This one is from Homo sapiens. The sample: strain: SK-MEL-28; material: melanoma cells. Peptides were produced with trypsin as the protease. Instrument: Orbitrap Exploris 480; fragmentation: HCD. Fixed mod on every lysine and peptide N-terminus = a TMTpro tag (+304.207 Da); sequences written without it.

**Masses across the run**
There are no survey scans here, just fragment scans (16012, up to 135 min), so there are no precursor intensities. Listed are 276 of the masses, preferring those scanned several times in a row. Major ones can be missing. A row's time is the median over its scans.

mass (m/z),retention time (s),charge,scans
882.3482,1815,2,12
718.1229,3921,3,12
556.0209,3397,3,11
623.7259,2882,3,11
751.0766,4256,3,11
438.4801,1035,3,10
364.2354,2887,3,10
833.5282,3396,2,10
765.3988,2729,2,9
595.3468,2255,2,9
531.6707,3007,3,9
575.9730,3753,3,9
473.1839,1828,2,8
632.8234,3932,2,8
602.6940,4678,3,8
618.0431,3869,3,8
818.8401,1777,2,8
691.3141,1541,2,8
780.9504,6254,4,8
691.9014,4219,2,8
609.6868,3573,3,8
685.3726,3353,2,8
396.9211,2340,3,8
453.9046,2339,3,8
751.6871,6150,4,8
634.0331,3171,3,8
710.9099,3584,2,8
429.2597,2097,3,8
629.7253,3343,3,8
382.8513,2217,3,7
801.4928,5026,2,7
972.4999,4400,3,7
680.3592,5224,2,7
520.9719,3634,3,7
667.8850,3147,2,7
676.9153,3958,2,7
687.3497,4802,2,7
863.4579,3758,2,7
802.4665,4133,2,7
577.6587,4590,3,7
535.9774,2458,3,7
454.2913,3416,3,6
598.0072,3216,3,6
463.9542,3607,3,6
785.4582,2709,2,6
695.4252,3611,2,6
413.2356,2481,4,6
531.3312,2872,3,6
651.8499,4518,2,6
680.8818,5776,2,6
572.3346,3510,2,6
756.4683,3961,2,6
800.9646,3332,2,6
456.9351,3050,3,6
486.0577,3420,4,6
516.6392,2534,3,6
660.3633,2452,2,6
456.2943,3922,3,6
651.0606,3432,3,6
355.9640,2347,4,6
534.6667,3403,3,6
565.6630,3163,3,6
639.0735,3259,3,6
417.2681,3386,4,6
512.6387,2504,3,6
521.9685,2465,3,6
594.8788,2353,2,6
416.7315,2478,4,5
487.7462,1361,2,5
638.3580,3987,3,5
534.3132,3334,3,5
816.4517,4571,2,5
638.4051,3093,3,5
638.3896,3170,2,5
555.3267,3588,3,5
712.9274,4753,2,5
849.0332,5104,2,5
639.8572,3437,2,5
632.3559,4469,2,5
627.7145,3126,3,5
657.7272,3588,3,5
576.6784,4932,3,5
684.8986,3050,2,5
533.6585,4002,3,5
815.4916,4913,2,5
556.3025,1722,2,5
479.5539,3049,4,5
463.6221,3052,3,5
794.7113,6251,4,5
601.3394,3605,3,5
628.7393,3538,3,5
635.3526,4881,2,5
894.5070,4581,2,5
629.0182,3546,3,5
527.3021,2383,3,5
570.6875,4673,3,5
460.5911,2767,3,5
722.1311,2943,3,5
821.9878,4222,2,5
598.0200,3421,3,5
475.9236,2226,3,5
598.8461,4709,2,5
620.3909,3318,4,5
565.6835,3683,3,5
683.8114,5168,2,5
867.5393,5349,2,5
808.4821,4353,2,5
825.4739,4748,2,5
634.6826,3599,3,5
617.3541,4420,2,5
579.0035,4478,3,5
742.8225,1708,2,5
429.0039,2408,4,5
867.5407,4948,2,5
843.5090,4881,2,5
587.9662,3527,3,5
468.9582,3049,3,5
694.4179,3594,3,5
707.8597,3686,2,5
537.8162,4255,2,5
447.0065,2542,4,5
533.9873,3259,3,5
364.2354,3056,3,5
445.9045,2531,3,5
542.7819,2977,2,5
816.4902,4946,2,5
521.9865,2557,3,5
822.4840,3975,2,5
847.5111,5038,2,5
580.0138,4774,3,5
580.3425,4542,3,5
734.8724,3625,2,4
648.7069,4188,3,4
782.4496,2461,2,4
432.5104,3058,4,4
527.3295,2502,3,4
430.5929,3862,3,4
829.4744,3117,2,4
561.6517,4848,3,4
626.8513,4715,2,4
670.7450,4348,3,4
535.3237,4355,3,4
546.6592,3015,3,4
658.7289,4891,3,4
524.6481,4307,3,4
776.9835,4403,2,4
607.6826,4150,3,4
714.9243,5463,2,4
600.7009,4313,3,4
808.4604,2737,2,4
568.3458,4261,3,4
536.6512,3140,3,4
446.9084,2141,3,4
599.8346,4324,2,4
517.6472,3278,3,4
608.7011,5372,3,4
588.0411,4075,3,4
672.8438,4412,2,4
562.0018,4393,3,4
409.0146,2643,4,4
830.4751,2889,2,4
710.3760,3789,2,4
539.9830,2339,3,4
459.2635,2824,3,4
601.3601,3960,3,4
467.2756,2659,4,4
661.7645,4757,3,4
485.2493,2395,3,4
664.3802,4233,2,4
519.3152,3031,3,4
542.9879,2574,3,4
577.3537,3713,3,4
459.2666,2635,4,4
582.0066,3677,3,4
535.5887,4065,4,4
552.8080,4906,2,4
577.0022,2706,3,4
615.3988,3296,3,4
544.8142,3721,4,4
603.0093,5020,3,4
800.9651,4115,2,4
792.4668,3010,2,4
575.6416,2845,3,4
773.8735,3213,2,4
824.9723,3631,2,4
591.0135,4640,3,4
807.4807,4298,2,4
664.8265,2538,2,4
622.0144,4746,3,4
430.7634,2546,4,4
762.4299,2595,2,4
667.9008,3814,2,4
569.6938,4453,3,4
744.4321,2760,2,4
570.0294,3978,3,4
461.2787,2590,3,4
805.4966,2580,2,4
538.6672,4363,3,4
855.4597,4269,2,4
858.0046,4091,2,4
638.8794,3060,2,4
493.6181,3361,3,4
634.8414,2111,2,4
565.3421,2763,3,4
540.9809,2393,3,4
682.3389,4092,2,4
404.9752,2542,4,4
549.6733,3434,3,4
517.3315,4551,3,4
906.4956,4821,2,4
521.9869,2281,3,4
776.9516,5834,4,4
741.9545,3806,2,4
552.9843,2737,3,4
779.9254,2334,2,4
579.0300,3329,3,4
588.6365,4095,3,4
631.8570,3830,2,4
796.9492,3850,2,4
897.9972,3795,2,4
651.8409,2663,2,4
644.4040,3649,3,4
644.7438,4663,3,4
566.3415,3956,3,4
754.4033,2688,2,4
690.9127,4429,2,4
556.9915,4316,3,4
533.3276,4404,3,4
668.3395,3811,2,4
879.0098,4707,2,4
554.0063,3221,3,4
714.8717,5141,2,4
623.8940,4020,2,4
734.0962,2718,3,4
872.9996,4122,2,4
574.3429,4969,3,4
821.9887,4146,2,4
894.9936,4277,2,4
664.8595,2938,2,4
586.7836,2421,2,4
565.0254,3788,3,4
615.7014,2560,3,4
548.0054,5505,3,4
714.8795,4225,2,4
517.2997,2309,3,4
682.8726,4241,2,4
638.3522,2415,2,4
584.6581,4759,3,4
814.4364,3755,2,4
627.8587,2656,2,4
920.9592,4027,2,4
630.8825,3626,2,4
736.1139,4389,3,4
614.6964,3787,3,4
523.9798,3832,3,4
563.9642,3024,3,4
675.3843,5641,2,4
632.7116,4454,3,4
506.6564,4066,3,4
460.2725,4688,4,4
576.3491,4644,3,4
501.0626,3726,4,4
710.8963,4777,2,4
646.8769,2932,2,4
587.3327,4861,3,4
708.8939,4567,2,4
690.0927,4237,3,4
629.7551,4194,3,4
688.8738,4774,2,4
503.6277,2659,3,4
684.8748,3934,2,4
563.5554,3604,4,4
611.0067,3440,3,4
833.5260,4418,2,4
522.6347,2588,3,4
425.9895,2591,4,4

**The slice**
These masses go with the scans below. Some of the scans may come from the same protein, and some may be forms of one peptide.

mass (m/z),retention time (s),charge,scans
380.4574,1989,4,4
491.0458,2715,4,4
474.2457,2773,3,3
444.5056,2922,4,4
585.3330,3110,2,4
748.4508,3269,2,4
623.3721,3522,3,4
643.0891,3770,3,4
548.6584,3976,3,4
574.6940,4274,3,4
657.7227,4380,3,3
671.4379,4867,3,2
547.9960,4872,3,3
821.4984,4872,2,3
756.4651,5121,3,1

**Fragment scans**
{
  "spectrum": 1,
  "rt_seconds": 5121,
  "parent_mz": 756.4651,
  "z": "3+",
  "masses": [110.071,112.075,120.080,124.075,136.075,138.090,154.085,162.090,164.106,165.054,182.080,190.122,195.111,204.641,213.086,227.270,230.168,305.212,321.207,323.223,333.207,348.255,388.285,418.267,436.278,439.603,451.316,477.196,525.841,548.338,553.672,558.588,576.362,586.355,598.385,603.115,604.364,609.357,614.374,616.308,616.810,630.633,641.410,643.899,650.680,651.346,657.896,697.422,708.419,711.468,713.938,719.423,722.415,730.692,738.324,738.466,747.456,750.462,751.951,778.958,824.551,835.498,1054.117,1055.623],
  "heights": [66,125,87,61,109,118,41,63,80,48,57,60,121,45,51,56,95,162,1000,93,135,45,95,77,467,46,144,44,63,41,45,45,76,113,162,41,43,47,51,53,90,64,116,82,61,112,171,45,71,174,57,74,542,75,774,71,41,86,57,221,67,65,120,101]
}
Fragment assignments:
m/z 451.316: y1+ +K
m/z 598.385: y2+ +F
m/z 711.468: y3+ +I
m/z 824.551: y4+ +I
m/z 609.357: y7++ +TYE
m/z 525.841: b4++
m/z 576.362: b5++ +T
m/z 657.896: b6++ +Y
m/z 722.415: b7++ +E
m/z 778.958: b8++ +I
m/z 835.498: b9++ +I
m/z 750.462: prec-H2O+++
m/z 120.080: imm. F
m/z 136.075: imm. Y
m/z 305.212: intact tag
Sequence: KALETYEIIFK [99%]
From: Protein DOP1B (DOP1B, Q9Y3R5) (or a close relative)

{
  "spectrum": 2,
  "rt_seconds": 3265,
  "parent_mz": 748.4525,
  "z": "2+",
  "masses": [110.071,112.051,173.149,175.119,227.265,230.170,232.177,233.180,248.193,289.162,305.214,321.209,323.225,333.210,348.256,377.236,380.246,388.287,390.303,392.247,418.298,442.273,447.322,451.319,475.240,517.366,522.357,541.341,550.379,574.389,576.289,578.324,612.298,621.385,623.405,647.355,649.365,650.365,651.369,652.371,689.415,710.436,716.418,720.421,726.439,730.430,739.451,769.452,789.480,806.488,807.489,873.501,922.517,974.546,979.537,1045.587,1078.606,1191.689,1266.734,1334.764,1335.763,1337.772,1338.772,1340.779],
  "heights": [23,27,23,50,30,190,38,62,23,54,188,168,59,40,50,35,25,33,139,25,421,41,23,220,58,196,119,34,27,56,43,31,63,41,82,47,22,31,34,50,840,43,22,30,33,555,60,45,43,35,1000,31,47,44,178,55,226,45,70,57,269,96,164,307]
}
Fragment assignments:
m/z 451.319: y1+ +K
m/z 522.357: y2+ +A
m/z 623.405: y3+ +T
m/z 710.436: y4+ +S
m/z 807.489: y5+ +P
m/z 922.517: y6+ +D
m/z 979.537: y7+ +G
m/z 1078.606: y8+ +V
m/z 418.298: b1+ +I
m/z 517.366: b2+ +V
m/z 574.389: b3+ +G
m/z 689.415: b4+ +D
m/z 873.501: b6+ +PS
m/z 974.546: b7+ +T
m/z 1045.587: b8+ +A
m/z 789.480: y5-H2O+
m/z 390.303: a1+
m/z 739.451: prec-H2O++
m/z 305.214: intact tag
Sequence: IVGDPSTAK [99%]
From: DNA replication licensing factor MCM6 (MCM6, Q14566)

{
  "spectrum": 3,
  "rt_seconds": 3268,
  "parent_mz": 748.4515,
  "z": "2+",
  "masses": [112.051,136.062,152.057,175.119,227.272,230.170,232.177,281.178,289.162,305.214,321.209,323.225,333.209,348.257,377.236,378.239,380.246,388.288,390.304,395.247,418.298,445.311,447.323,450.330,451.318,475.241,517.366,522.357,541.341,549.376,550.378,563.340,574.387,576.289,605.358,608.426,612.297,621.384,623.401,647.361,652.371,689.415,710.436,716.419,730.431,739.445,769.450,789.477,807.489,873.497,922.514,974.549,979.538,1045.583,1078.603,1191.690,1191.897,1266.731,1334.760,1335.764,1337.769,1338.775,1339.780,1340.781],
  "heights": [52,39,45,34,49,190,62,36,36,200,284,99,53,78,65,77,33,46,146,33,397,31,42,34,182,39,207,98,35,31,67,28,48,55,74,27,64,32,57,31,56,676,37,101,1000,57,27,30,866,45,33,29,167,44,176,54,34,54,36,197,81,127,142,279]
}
The same precursor as scan 2 and at about the same time. The peaks in common include that scan's y1+, y2+, y3+, y4+, y5+, y6+, y7+ and y8+.
Fragment assignments:
m/z 451.318: y1+ +K
m/z 522.357: y2+ +A
m/z 623.401: y3+ +T
m/z 710.436: y4+ +S
m/z 807.489: y5+ +P
m/z 922.514: y6+ +D
m/z 979.538: y7+ +G
m/z 1078.603: y8+ +V
m/z 418.298: b1+ +I
m/z 517.366: b2+ +V
m/z 574.387: b3+ +G
m/z 689.415: b4+ +D
m/z 873.497: b6+ +PS
m/z 974.549: b7+ +T
m/z 1045.583: b8+ +A
m/z 789.477: y5-H2O+
m/z 395.247: y5-H2O++
m/z 390.304: a1+
m/z 739.445: prec-H2O++
m/z 305.214: intact tag
Sequence: IVGDPSTAK [99%]
From: DNA replication licensing factor MCM6 (MCM6, Q14566)

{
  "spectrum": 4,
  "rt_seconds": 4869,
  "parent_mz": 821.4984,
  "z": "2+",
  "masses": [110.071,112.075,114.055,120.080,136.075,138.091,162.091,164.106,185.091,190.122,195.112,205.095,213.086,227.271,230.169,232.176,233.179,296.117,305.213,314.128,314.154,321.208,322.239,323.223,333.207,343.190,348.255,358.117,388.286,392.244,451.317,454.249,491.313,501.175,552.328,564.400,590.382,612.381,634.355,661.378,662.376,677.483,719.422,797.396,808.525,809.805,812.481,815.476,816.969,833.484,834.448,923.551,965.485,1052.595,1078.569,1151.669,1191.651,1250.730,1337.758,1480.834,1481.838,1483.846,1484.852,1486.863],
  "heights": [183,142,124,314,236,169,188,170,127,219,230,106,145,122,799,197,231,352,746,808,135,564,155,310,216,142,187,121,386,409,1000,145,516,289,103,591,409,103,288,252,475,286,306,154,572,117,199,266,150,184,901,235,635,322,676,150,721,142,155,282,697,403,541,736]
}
Fragment assignments:
m/z 451.317: y1+ +K
m/z 564.400: y2+ +L
m/z 677.483: y3+ +I
m/z 808.525: y4+ +M
m/z 923.551: y5+ +D
m/z 1052.595: y6+ +E
m/z 1151.669: y7+ +V
m/z 1250.730: y8+ +V
m/z 392.244: b1+ +S
m/z 491.313: b2+ +V
m/z 590.382: b3+ +V
m/z 719.422: b4+ +E
m/z 834.448: b5+ +D
m/z 965.485: b6+ +M
m/z 1078.569: b7+ +I
m/z 1191.651: b8+ +L
m/z 812.481: prec-H2O++
m/z 305.213: intact tag
Sequence: SVVEDMILK [90%]
From: YEATS domain-containing protein 2 (YEATS2, Q9ULM3)

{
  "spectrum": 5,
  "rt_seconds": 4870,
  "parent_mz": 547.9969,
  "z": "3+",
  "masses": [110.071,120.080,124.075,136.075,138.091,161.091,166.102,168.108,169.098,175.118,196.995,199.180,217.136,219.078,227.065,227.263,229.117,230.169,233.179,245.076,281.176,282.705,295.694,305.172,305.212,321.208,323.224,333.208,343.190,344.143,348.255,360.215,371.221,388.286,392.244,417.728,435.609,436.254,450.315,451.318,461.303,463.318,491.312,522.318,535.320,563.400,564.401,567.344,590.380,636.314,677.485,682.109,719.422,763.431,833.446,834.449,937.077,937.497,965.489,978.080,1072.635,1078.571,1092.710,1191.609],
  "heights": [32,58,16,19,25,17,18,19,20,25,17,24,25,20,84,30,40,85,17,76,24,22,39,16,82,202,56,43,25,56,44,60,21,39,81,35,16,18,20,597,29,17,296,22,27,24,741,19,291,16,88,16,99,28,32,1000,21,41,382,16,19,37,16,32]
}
The same neutral mass as scan 4, at another charge and at about the same time. The peaks in common include scan 4's b3+, b4+, b5+, b6+, b7+, y1+, y2+ and y3+.
Fragment assignments:
m/z 451.318: y1+ +K
m/z 564.401: y2+ +L
m/z 282.705: y2++
m/z 677.485: y3+ +I
m/z 392.244: b1+ +S
m/z 491.312: b2+ +V
m/z 590.380: b3+ +V
m/z 719.422: b4+ +E
m/z 834.449: b5+ +D
m/z 965.489: b6+ +M
m/z 1078.571: b7+ +I
m/z 463.318: a2+
m/z 937.497: a6+
m/z 227.065: internal ED-H2O
m/z 229.117: internal VE
m/z 245.076: internal ED
m/z 344.143: internal VED
m/z 305.212: intact tag
Sequence: SVVEDMILK [99%]
From: YEATS domain-containing protein 2 (YEATS2, Q9ULM3)

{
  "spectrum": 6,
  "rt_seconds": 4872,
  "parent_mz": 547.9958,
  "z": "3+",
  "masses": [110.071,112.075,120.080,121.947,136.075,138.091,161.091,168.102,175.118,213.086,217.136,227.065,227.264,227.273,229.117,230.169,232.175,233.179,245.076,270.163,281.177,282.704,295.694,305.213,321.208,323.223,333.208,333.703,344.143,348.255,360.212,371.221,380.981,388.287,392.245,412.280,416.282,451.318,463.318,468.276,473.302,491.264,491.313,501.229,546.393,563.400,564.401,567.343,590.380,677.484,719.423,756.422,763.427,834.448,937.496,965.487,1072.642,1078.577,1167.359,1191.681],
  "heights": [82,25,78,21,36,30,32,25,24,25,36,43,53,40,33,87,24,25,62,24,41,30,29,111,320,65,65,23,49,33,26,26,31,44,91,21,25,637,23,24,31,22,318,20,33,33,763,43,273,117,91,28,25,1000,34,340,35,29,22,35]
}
Same precursor as scan 5 and at about the same time. Recurring here: that scan's b4+, b5+, b6+, b7+, y1+, y2+, y2++ and y3+.
Fragment assignments:
m/z 451.318: y1+ +K
m/z 564.401: y2+ +L
m/z 282.704: y2++
m/z 677.484: y3+ +I
m/z 392.245: b1+ +S
m/z 491.313: b2+ +V
m/z 590.380: b3+ +V
m/z 719.423: b4+ +E
m/z 834.448: b5+ +D
m/z 965.487: b6+ +M
m/z 1078.577: b7+ +I
m/z 546.393: y2-H2O+
m/z 473.302: b2-H2O+
m/z 463.318: a2+
m/z 937.496: a6+
m/z 227.065: internal ED-H2O
m/z 229.117: internal VE
m/z 245.076: internal ED
m/z 344.143: internal VED
m/z 305.213: intact tag
Sequence: SVVEDMILK [99%]
From: YEATS domain-containing protein 2 (YEATS2, Q9ULM3)

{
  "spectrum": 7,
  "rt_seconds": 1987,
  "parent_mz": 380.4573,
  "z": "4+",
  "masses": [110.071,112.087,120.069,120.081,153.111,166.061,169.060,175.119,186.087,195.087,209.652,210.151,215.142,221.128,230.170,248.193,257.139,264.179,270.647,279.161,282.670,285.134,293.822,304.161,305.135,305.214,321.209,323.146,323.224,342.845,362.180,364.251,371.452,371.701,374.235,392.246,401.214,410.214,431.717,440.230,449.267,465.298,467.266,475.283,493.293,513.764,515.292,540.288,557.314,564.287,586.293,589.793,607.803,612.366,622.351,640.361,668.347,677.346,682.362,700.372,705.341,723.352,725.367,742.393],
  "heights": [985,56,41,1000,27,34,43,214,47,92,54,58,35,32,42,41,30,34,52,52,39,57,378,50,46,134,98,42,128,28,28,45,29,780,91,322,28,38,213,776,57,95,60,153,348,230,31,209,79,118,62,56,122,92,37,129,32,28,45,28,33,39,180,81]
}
Fragment assignments:
m/z 175.119: y1+ +R
m/z 304.161: y2+ +E
m/z 557.314: y4+ +PR
m/z 279.161: y4++
m/z 742.393: y6+ +GQ
m/z 371.701: y6++
m/z 440.230: y7++ +H
m/z 293.822: y7+++
m/z 513.764: y8++ +F
m/z 342.845: y8+++
m/z 564.287: y9++ +T
m/z 392.246: b1+ +S
m/z 493.293: b2+ +T
m/z 640.361: b3+ +F
m/z 540.288: y4-NH3+
m/z 270.647: y4-NH3++
m/z 668.347: y5-NH3+
m/z 725.367: y6-NH3+
m/z 431.717: y7-NH3++
m/z 475.283: b2-H2O+
m/z 622.351: b3-H2O+
m/z 364.251: a1+
m/z 465.298: a2+
m/z 612.366: a3+
m/z 186.087: internal GQ
m/z 195.087: internal HG
m/z 257.139: internal FH-CO
m/z 285.134: internal FH
m/z 323.146: internal HGQ
m/z 110.071: imm. H
m/z 112.087: imm. R-NH3
m/z 120.081: imm. F
m/z 305.214: intact tag
Sequence: STFHGQPRER [99%]
From: MAP/microtubule affinity-regulating kinase 3 (MARK3, P27448)

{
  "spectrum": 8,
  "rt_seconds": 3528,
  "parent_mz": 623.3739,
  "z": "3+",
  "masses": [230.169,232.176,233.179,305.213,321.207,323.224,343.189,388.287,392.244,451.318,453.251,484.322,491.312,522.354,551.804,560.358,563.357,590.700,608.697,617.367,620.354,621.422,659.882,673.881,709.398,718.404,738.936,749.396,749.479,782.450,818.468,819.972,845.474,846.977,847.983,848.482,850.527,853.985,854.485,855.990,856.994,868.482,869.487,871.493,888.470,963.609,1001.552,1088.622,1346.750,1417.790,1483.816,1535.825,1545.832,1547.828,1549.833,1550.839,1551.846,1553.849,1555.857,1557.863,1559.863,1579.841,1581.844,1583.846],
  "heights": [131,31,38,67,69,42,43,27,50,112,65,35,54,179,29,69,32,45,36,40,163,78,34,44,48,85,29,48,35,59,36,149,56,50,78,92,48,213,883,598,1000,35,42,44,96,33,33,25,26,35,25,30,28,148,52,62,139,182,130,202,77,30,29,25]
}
Fragment assignments:
m/z 451.318: y1+ +K
m/z 522.354: y2+ +A
m/z 621.422: y3+ +V
m/z 749.479: y4+ +Q
m/z 850.527: y5+ +T
m/z 963.609: y6+ +I
m/z 560.358: y7++ +R
m/z 738.936: y10++ +VEE
m/z 392.244: b1+ +S
m/z 491.312: b2+ +V
m/z 620.354: b3+ +E
m/z 749.396: b4+ +E
m/z 453.251: b5++ +R
m/z 1346.750: b9+
m/z 673.881: b9++
m/z 1417.790: b10+ +A
m/z 709.398: b10++
m/z 888.470: b5-NH3+
m/z 1001.552: b6-NH3+
m/z 551.804: b7-NH3++
m/z 617.367: prec-H2O+++
m/z 305.213: intact tag
Sequence: SVEERITQVAK [99%]
From: Chromodomain-helicase-DNA-binding protein 5 (CHD5, Q8TDI0) (or a close relative)

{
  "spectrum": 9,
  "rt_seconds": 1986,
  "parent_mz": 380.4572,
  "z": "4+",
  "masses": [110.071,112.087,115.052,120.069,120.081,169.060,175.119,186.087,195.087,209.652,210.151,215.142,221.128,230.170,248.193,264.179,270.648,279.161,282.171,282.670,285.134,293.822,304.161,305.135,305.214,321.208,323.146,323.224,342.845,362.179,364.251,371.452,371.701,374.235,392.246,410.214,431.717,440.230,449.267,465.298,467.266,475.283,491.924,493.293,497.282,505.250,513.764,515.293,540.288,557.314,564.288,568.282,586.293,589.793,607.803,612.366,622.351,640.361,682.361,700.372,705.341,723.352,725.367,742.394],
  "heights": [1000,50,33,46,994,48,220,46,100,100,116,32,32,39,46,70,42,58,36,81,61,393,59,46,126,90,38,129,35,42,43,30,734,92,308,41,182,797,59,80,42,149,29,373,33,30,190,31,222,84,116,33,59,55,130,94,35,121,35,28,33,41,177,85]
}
Same precursor as scan 7 and at about the same time. Shared peaks include that scan's y4++, y6+, y6++, y7++, y7+++, y8++, y8+++ and y9++.
Fragment assignments:
m/z 175.119: y1+ +R
m/z 304.161: y2+ +E
m/z 557.314: y4+ +PR
m/z 279.161: y4++
m/z 742.394: y6+ +GQ
m/z 371.701: y6++
m/z 440.230: y7++ +H
m/z 293.822: y7+++
m/z 513.764: y8++ +F
m/z 342.845: y8+++
m/z 564.288: y9++ +T
m/z 392.246: b1+ +S
m/z 493.293: b2+ +T
m/z 640.361: b3+ +F
m/z 540.288: y4-NH3+
m/z 270.648: y4-NH3++
m/z 725.367: y6-NH3+
m/z 431.717: y7-NH3++
m/z 505.250: y8-NH3++
m/z 475.283: b2-H2O+
m/z 622.351: b3-H2O+
m/z 364.251: a1+
m/z 465.298: a2+
m/z 612.366: a3+
m/z 186.087: internal GQ
m/z 195.087: internal HG
m/z 285.134: internal FH
m/z 323.146: internal HGQ
m/z 110.071: imm. H
m/z 112.087: imm. R-NH3
m/z 120.081: imm. F
m/z 305.214: intact tag
Sequence: STFHGQPRER [99%]
From: MAP/microtubule affinity-regulating kinase 3 (MARK3, P27448)

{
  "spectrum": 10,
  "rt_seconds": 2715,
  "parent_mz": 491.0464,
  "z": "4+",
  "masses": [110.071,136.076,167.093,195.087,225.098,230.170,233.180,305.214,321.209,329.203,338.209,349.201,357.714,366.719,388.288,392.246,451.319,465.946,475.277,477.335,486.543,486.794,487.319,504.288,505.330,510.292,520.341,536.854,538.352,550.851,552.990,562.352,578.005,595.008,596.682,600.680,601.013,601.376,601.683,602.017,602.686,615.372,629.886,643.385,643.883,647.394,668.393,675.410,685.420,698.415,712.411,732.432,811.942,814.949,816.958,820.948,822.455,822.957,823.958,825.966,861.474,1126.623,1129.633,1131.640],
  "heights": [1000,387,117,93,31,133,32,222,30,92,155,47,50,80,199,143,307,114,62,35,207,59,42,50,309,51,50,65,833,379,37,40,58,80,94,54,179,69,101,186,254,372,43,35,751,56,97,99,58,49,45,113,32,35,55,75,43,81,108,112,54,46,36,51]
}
Fragment assignments:
m/z 451.319: y1+ +K
m/z 538.352: y2+ +S
m/z 675.410: y3+ +H
m/z 338.209: y3++
m/z 732.432: y4+ +G
m/z 366.719: y4++
m/z 861.474: y5+ +E
m/z 647.394: y6++ +K
m/z 392.246: b1+ +S
m/z 505.330: b2+ +L
m/z 668.393: b3+ +Y
m/z 550.851: b4++ +K
m/z 615.372: b5++ +E
m/z 643.883: b6++ +G
m/z 712.411: b7++ +H
m/z 475.277: b7+++
m/z 504.288: b8+++ +S
m/z 520.341: y2-H2O+
m/z 329.203: y3-H2O++
m/z 357.714: y4-H2O++
m/z 487.319: b2-H2O+
m/z 477.335: a2+
m/z 486.543: prec-H2O++++
m/z 486.794: prec-NH3++++
m/z 167.093: internal GH-CO
m/z 195.087: internal GH
m/z 225.098: internal HS
m/z 562.352: internal KE
m/z 110.071: imm. H
m/z 136.076: imm. Y
m/z 305.214: intact tag
Sequence: SLYKEGHSK [99%]
From: Chromodomain-helicase-DNA-binding protein 5 (CHD5, Q8TDI0) (or a close relative)

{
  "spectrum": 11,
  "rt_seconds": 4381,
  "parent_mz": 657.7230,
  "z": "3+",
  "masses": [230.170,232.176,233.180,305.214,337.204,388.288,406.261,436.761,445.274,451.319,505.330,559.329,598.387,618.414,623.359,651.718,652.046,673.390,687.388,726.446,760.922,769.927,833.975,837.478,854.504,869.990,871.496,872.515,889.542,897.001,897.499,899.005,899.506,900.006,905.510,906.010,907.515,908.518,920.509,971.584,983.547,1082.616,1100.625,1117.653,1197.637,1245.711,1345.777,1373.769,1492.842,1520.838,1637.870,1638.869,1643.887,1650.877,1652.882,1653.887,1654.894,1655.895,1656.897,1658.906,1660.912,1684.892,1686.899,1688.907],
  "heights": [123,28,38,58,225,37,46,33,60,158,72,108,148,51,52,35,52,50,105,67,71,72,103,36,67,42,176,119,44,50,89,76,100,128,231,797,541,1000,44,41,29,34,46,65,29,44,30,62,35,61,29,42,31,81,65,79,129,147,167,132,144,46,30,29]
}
Fragment assignments:
m/z 451.319: y1+ +K
m/z 598.387: y2+ +F
m/z 726.446: y3+ +Q
m/z 854.504: y4+ +Q
m/z 983.547: y5+ +E
m/z 1082.616: y6+ +V
m/z 1197.637: y7+ +D
m/z 406.261: b1+ +T
m/z 505.330: b2+ +V
m/z 618.414: b3+ +I
m/z 889.542: b5+ +RD
m/z 445.274: b5++
m/z 1117.653: b7+ +VE
m/z 559.329: b7++
m/z 1245.711: b8+ +Q
m/z 623.359: b8++
m/z 1373.769: b9+ +Q
m/z 687.388: b9++
m/z 1520.838: b10+ +F
m/z 760.922: b10++
m/z 837.478: y4-NH3+
m/z 872.515: b5-NH3+
m/z 436.761: b5-NH3++
m/z 971.584: b6-NH3+
m/z 1100.625: b7-NH3+
m/z 1345.777: a9+
m/z 1492.842: a10+
m/z 651.718: prec-H2O+++
m/z 652.046: prec-NH3+++
m/z 305.214: intact tag
Sequence: TVIRDVEQQFK [99%]
From: DNA replication licensing factor MCM6 (MCM6, Q14566)

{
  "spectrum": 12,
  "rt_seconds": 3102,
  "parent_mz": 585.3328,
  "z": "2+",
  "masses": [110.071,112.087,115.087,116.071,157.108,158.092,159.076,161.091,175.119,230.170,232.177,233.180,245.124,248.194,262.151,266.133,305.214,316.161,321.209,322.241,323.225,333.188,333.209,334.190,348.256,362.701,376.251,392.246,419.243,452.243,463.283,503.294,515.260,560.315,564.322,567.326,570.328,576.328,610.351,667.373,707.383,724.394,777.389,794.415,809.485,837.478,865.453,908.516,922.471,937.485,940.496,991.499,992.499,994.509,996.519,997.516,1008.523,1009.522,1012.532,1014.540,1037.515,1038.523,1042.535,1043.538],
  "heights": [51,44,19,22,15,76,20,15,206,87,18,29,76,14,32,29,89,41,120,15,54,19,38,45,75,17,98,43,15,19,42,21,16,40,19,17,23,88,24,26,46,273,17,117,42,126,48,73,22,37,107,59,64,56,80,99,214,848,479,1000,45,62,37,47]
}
Fragment assignments:
m/z 175.119: y1+ +R
m/z 262.151: y2+ +S
m/z 333.188: y3+ +A
m/z 503.294: y5+ +GL
m/z 560.315: y6+ +G
m/z 707.383: y7+ +F
m/z 794.415: y8+ +S
m/z 376.251: b1+ +A
m/z 463.283: b2+ +S
m/z 610.351: b3+ +F
m/z 667.373: b4+ +G
m/z 724.394: b5+ +G
m/z 837.478: b6+ +L
m/z 908.516: b7+ +A
m/z 157.108: y1-H2O+
m/z 158.092: y1-NH3+
m/z 245.124: y2-NH3+
m/z 316.161: y3-NH3+
m/z 777.389: y8-NH3+
m/z 348.256: a1+
m/z 809.485: a6+
m/z 576.328: prec-H2O++
m/z 112.087: imm. R-NH3
m/z 305.214: intact tag
Sequence: ASFGGLASR [99%]
From: Glutathione synthetase (GSS, P48637)

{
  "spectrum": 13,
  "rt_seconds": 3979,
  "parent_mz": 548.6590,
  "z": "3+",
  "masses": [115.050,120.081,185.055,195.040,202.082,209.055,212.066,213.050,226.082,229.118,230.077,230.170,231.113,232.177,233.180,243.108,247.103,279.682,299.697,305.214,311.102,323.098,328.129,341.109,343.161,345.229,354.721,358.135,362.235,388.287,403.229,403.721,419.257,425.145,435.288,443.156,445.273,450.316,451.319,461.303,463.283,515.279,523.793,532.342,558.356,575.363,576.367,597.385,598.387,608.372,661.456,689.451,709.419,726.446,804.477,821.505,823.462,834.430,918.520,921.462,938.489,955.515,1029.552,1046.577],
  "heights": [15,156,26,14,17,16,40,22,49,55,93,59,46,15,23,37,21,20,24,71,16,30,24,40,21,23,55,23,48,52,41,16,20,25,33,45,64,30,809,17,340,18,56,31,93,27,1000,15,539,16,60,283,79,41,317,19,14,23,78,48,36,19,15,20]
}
Fragment assignments:
m/z 451.319: y1+ +K
m/z 598.387: y2+ +F
m/z 299.697: y2++
m/z 726.446: y3+ +Q
m/z 955.515: y5+ +DN
m/z 362.235: b1+ +G
m/z 463.283: b2+ +T
m/z 576.367: b3+ +L
m/z 689.451: b4+ +I
m/z 804.477: b5+ +D
m/z 918.520: b6+ +N
m/z 1046.577: b7+ +Q
m/z 709.419: y3-NH3+
m/z 823.462: y4-NH3+
m/z 938.489: y5-NH3+
m/z 445.273: b2-H2O+
m/z 558.356: b3-H2O+
m/z 1029.552: b7-NH3+
m/z 435.288: a2+
m/z 661.456: a4+
m/z 202.082: internal DN-CO
m/z 229.118: internal ID
m/z 230.077: internal DN
m/z 243.108: internal NQ
m/z 343.161: internal IDN
m/z 358.135: internal DNQ
m/z 120.081: imm. F
m/z 305.214: intact tag
Sequence: GTLIDNQFK [99%]
From: STING ER exit protein (STEEP1, Q9H5V9)

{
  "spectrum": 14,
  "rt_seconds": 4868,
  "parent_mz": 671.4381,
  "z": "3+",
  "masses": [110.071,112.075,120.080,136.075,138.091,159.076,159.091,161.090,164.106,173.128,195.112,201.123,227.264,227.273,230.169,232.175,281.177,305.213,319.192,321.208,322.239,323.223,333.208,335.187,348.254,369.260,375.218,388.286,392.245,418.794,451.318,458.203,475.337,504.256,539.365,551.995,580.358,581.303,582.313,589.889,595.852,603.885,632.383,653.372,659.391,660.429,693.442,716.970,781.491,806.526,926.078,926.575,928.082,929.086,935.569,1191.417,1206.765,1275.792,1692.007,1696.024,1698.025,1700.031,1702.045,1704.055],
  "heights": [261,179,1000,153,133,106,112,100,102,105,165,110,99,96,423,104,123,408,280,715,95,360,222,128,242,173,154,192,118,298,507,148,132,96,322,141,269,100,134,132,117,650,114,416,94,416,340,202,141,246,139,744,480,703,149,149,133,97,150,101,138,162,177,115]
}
Fragment assignments:
m/z 451.318: y1+ +K
m/z 580.358: y2+ +E
m/z 693.442: y3+ +L
m/z 806.526: y4+ +I
m/z 935.569: y5+ +E
m/z 369.260: b1++ +K
m/z 418.794: b2++ +V
m/z 475.337: b3++ +L
m/z 539.365: b4++ +Q
m/z 1206.765: b5+ +E
m/z 603.885: b5++
m/z 660.429: b6++ +I
m/z 716.970: b7++ +L
m/z 781.491: b8++ +E
m/z 305.213: intact tag
Sequence: KVLQEILEK [99%]
From: YEATS domain-containing protein 2 (YEATS2, Q9ULM3)

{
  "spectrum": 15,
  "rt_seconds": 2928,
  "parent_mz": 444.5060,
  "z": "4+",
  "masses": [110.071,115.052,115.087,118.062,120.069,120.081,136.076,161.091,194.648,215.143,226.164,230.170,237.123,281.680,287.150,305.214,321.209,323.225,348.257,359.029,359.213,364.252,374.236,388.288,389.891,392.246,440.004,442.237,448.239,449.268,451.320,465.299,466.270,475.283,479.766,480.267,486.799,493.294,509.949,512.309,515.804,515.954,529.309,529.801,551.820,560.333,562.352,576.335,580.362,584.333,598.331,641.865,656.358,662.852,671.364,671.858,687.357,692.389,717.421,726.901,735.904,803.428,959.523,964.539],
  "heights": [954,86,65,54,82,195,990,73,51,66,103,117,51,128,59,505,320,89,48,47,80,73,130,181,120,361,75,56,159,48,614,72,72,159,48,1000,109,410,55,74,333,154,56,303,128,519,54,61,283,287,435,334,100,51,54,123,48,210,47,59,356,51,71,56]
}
Fragment assignments:
m/z 451.320: y1+ +K
m/z 226.164: y1++
m/z 580.362: y2+ +E
m/z 717.421: y3+ +H
m/z 359.213: y3++
m/z 486.799: y5++ +RV
m/z 560.333: y6++ +F
m/z 641.865: y7++ +Y
m/z 692.389: y8++ +T
m/z 392.246: b1+ +S
m/z 493.294: b2+ +T
m/z 656.358: b3+ +Y
m/z 803.428: b4+ +F
m/z 959.523: b5+ +R
m/z 480.267: b5++
m/z 529.801: b6++ +V
m/z 598.331: b7++ +H
m/z 662.852: b8++ +E
m/z 442.237: b8+++
m/z 562.352: y2-H2O+
m/z 281.680: y2-H2O++
m/z 551.820: y6-NH3++
m/z 475.283: b2-H2O+
m/z 364.252: a1+
m/z 465.299: a2+
m/z 440.004: prec-H2O++++
m/z 110.071: imm. H
m/z 120.081: imm. F
m/z 136.076: imm. Y
m/z 305.214: intact tag
Sequence: STYFRVHEK [99%]
From: Zinc finger protein 627 (ZNF627, Q7L945)

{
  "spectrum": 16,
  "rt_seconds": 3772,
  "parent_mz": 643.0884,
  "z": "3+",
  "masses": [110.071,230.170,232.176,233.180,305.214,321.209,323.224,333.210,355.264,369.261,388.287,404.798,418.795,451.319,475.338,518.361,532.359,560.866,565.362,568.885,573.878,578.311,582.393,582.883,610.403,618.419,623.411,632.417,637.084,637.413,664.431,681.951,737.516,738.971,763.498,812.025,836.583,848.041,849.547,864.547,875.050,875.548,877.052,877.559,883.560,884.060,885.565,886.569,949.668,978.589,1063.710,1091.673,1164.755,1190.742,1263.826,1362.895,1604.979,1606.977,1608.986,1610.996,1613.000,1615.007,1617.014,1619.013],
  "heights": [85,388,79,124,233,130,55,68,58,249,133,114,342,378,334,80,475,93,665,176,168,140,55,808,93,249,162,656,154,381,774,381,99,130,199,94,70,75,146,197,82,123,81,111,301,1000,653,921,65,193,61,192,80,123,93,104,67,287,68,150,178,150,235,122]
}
Fragment assignments:
m/z 451.319: y1+ +K
m/z 565.362: y2+ +N
m/z 664.431: y3+ +V
m/z 763.498: y4+ +V
m/z 864.547: y5+ +T
m/z 978.589: y6+ +N
m/z 1091.673: y7+ +L
m/z 1190.742: y8+ +V
m/z 737.516: b1+ +K
m/z 369.261: b1++
m/z 836.583: b2+ +V
m/z 418.795: b2++
m/z 949.668: b3+ +L
m/z 475.338: b3++
m/z 1063.710: b4+ +N
m/z 532.359: b4++
m/z 1164.755: b5+ +T
m/z 582.883: b5++
m/z 1263.826: b6+ +V
m/z 632.417: b6++
m/z 1362.895: b7+ +V
m/z 681.951: b7++
m/z 738.971: b8++ +N
m/z 573.878: b5-H2O++
m/z 623.411: b6-H2O++
m/z 637.084: prec-H2O+++
m/z 637.413: prec-NH3+++
m/z 305.214: intact tag
Sequence: KVLNTVVNK [99%]
From: Calpain-3 (CAPN3, P20807)

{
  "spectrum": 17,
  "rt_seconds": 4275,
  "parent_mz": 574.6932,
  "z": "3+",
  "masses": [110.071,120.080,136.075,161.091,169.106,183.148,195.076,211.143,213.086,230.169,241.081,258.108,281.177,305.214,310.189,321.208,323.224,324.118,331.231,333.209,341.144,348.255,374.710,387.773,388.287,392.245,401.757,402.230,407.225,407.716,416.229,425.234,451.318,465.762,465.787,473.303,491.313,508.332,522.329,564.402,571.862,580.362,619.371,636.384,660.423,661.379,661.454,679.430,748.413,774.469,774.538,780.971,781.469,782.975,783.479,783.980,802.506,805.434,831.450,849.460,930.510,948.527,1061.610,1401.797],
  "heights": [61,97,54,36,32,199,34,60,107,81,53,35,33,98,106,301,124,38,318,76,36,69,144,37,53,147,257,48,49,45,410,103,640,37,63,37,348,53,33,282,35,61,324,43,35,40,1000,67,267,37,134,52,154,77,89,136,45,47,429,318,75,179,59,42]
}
Fragment assignments:
m/z 451.318: y1+ +K
m/z 564.402: y2+ +I
m/z 661.454: y3+ +P
m/z 331.231: y3++
m/z 774.538: y4+ +L
m/z 387.773: y4++
m/z 392.245: b1+ +S
m/z 491.313: b2+ +V
m/z 619.371: b3+ +Q
m/z 748.413: b4+ +E
m/z 849.460: b5+ +T
m/z 948.527: b6+ +V
m/z 1061.610: b7+ +L
m/z 473.303: b2-H2O+
m/z 831.450: b5-H2O+
m/z 930.510: b6-H2O+
m/z 183.148: internal LP-CO
m/z 211.143: internal LP
m/z 258.108: internal QE
m/z 305.214: intact tag
Sequence: SVQETVLPIK [99%]
From: Methyl-CpG-binding protein 2 (MECP2, P51608)

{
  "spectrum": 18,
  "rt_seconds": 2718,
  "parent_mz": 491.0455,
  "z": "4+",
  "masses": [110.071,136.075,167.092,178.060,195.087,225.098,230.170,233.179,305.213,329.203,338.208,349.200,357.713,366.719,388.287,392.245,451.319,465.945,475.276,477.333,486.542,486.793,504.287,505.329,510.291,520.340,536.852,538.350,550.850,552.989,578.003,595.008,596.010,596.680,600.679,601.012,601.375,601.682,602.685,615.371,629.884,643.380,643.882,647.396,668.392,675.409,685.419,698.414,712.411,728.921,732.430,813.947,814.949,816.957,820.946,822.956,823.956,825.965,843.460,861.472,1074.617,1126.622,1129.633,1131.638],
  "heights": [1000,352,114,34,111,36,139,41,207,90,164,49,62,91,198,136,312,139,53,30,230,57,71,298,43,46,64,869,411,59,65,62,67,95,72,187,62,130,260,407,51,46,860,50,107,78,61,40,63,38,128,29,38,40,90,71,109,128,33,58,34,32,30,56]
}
The same precursor as scan 10 and at about the same time. Recurring here: that scan's y1+, y2+, y3+, y3++, y4+, y4++, y5+ and y6++.
Fragment assignments:
m/z 451.319: y1+ +K
m/z 538.350: y2+ +S
m/z 675.409: y3+ +H
m/z 338.208: y3++
m/z 732.430: y4+ +G
m/z 366.719: y4++
m/z 861.472: y5+ +E
m/z 647.396: y6++ +K
m/z 728.921: y7++ +Y
m/z 392.245: b1+ +S
m/z 505.329: b2+ +L
m/z 668.392: b3+ +Y
m/z 550.850: b4++ +K
m/z 615.371: b5++ +E
m/z 643.882: b6++ +G
m/z 712.411: b7++ +H
m/z 475.276: b7+++
m/z 504.287: b8+++ +S
m/z 520.340: y2-H2O+
m/z 329.203: y3-H2O++
m/z 357.713: y4-H2O++
m/z 843.460: y5-H2O+
m/z 477.333: a2+
m/z 486.542: prec-H2O++++
m/z 486.793: prec-NH3++++
m/z 167.092: internal GH-CO
m/z 195.087: internal GH
m/z 225.098: internal HS
m/z 110.071: imm. H
m/z 136.075: imm. Y
m/z 305.213: intact tag
Sequence: SLYKEGHSK [99%]
From: Chromodomain-helicase-DNA-binding protein 5 (CHD5, Q8TDI0) (or a close relative)

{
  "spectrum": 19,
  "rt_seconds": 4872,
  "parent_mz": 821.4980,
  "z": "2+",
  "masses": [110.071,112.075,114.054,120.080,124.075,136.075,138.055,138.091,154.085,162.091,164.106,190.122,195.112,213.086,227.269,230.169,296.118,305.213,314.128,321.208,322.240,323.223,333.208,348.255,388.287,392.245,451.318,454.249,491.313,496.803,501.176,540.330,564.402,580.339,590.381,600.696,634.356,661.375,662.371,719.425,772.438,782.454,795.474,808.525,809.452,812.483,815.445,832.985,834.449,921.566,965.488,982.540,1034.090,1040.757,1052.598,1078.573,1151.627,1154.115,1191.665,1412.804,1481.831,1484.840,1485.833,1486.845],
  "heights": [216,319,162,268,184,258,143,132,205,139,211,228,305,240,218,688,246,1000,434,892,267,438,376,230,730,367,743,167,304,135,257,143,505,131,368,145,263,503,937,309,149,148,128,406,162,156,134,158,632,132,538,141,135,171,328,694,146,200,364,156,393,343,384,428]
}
The same precursor as scan 4 and at about the same time. Shared peaks include that scan's b5+, b6+, b7+, b8+, y1+, y2+, y4+ and y6+.
Fragment assignments:
m/z 451.318: y1+ +K
m/z 564.402: y2+ +L
m/z 808.525: y4+ +MI
m/z 1052.598: y6+ +ED
m/z 392.245: b1+ +S
m/z 491.313: b2+ +V
m/z 590.381: b3+ +V
m/z 719.425: b4+ +E
m/z 834.449: b5+ +D
m/z 965.488: b6+ +M
m/z 1078.573: b7+ +I
m/z 1191.665: b8+ +L
m/z 812.483: prec-H2O++
m/z 305.213: intact tag
Sequence: SVVEDMILK [90%]
From: YEATS domain-containing protein 2 (YEATS2, Q9ULM3)

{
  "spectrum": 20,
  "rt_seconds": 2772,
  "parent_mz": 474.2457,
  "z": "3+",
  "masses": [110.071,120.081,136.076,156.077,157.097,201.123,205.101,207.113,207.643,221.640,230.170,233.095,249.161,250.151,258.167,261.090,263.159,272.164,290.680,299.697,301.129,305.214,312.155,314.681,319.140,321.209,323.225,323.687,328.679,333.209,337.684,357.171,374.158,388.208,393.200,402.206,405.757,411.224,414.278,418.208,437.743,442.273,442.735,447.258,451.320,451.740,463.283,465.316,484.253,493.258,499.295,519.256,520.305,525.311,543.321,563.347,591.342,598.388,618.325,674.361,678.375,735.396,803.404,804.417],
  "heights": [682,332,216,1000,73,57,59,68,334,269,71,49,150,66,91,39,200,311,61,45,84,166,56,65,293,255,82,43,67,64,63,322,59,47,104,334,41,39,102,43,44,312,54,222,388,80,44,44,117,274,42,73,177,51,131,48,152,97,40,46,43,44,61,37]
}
Fragment assignments: -
Sequence: unknown

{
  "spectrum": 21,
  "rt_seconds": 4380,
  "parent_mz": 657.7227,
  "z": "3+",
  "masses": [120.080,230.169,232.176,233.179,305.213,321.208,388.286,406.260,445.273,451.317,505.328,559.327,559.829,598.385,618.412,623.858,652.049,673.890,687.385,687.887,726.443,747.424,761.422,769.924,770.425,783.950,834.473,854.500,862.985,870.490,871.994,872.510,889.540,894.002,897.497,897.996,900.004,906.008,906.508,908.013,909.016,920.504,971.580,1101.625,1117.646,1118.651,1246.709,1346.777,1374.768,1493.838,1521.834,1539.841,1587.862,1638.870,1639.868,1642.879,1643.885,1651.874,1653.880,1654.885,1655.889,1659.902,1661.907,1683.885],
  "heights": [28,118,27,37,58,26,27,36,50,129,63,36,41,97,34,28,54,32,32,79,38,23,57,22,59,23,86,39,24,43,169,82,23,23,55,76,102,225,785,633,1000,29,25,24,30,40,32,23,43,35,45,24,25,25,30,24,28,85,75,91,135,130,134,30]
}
The same precursor as scan 11 and at about the same time. Shared peaks include scan 11's b5++, b7+, b7++, b9++, y1+, y2+, y3+ and y4+.
Fragment assignments:
m/z 451.317: y1+ +K
m/z 598.385: y2+ +F
m/z 726.443: y3+ +Q
m/z 854.500: y4+ +Q
m/z 406.260: b1+ +T
m/z 505.328: b2+ +V
m/z 618.412: b3+ +I
m/z 889.540: b5+ +RD
m/z 445.273: b5++
m/z 1117.646: b7+ +VE
m/z 559.327: b7++
m/z 687.385: b9++ +QQ
m/z 872.510: b5-NH3+
m/z 971.580: b6-NH3+
m/z 652.049: prec-NH3+++
m/z 120.080: imm. F
m/z 305.213: intact tag
m/z 559.829: b7++ iso1
m/z 1118.651: b7+ iso1
Sequence: TVIRDVEQQFK [90%]
From: DNA replication licensing factor MCM6 (MCM6, Q14566)

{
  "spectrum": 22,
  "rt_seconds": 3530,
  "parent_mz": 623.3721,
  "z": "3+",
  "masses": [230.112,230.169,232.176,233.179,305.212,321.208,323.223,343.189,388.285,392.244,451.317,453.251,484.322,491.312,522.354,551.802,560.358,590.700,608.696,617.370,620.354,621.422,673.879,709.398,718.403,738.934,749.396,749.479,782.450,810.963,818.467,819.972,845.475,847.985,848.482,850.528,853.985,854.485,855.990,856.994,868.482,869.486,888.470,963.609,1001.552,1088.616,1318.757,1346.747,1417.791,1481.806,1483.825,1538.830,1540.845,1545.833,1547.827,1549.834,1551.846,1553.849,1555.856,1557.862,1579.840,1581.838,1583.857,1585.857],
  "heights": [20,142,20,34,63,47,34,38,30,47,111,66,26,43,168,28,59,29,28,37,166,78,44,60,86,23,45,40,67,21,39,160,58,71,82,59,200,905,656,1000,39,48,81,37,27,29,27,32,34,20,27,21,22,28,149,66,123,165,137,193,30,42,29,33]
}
The same precursor as scan 8 and at about the same time. Recurring here: that scan's y1+, y2+, y3+, y4+, y5+, y6+, y7++ and y10++.
Fragment assignments:
m/z 451.317: y1+ +K
m/z 522.354: y2+ +A
m/z 621.422: y3+ +V
m/z 749.479: y4+ +Q
m/z 850.528: y5+ +T
m/z 963.609: y6+ +I
m/z 560.358: y7++ +R
m/z 738.934: y10++ +VEE
m/z 392.244: b1+ +S
m/z 491.312: b2+ +V
m/z 620.354: b3+ +E
m/z 749.396: b4+ +E
m/z 453.251: b5++ +R
m/z 1346.747: b9+
m/z 673.879: b9++
m/z 1417.791: b10+ +A
m/z 709.398: b10++
m/z 888.470: b5-NH3+
m/z 1001.552: b6-NH3+
m/z 551.802: b7-NH3++
m/z 1318.757: a9+
m/z 617.370: prec-H2O+++
m/z 305.212: intact tag
Sequence: SVEERITQVAK [99%]
From: Chromodomain-helicase-DNA-binding protein 5 (CHD5, Q8TDI0) (or a close relative)

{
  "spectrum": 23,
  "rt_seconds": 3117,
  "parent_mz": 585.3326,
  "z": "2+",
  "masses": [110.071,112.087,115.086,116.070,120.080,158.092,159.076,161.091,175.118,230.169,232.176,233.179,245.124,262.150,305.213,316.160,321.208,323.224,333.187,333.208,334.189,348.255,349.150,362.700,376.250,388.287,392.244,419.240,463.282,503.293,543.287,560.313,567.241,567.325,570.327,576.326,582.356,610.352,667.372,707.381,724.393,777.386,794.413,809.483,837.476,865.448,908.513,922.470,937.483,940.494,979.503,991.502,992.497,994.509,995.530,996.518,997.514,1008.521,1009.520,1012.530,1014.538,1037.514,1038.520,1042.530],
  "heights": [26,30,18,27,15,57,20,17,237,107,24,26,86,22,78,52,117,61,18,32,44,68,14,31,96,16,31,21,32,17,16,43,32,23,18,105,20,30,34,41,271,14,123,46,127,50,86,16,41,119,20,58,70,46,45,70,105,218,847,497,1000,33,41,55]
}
The same precursor as scan 12 and at about the same time. Recurring here: that scan's b7+, y1+, y2+, y3+, y5+, y6+, y7+ and y8+.
Fragment assignments:
m/z 175.118: y1+ +R
m/z 262.150: y2+ +S
m/z 333.187: y3+ +A
m/z 503.293: y5+ +GL
m/z 560.313: y6+ +G
m/z 707.381: y7+ +F
m/z 794.413: y8+ +S
m/z 376.250: b1+ +A
m/z 463.282: b2+ +S
m/z 610.352: b3+ +F
m/z 667.372: b4+ +G
m/z 724.393: b5+ +G
m/z 837.476: b6+ +L
m/z 908.513: b7+ +A
m/z 158.092: y1-NH3+
m/z 245.124: y2-NH3+
m/z 316.160: y3-NH3+
m/z 543.287: y6-NH3+
m/z 777.386: y8-NH3+
m/z 348.255: a1+
m/z 582.356: a3+
m/z 809.483: a6+
m/z 576.326: prec-H2O++
m/z 349.150: internal SFGG
m/z 112.087: imm. R-NH3
m/z 120.080: imm. F
m/z 305.213: intact tag
Sequence: ASFGGLASR [99%]
From: Glutathione synthetase (GSS, P48637)

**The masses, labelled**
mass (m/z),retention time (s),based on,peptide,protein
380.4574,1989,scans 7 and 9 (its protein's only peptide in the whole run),STFHGQPRER,MARK3 (rests on one peptide)
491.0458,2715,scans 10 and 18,SLYKEGHSK,CHD5 (or a close relative)
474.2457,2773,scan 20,unknown,-
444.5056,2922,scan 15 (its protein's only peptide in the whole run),STYFRVHEK,ZNF627 (rests on one peptide)
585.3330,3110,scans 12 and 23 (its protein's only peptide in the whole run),ASFGGLASR,GSS (rests on one peptide)
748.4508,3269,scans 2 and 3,IVGDPSTAK,MCM6
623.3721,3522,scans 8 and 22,SVEERITQVAK,CHD5 (or a close relative)
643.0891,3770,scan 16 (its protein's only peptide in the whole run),KVLNTVVNK,CAPN3 (rests on one peptide)
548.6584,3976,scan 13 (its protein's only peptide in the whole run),GTLIDNQFK,STEEP1 (rests on one peptide)
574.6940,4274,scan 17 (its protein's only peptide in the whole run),SVQETVLPIK,MECP2 (rests on one peptide)
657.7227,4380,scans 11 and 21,TVIRDVEQQFK,MCM6
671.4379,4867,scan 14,KVLQEILEK,YEATS2
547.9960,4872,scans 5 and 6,SVVEDMILK,YEATS2
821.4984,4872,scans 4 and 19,SVVEDMILK,YEATS2
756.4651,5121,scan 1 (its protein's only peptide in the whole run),KALETYEIIFK,DOP1B (or a close relative) (rests on one peptide)

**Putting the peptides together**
- Scans 2, 3, 11 and 21: 2 peptides of DNA replication licensing factor MCM6 (MCM6, Q14566). These scans cover residues 163-173 and 394-402 of its 821 residues.
- Scans 4, 5, 6, 14 and 19: 2 peptides of YEATS domain-containing protein 2 (YEATS2, Q9ULM3). These scans cover residues 1203-1211 and 1354-1362 of its 1422 residues.
- Scans 8, 10, 18 and 22: 2 peptides of Chromodomain-helicase-DNA-binding protein 5 (CHD5, Q8TDI0). These scans cover residues 741-749 and 1153-1163 of its 1954 residues. Each could also come from a close relative.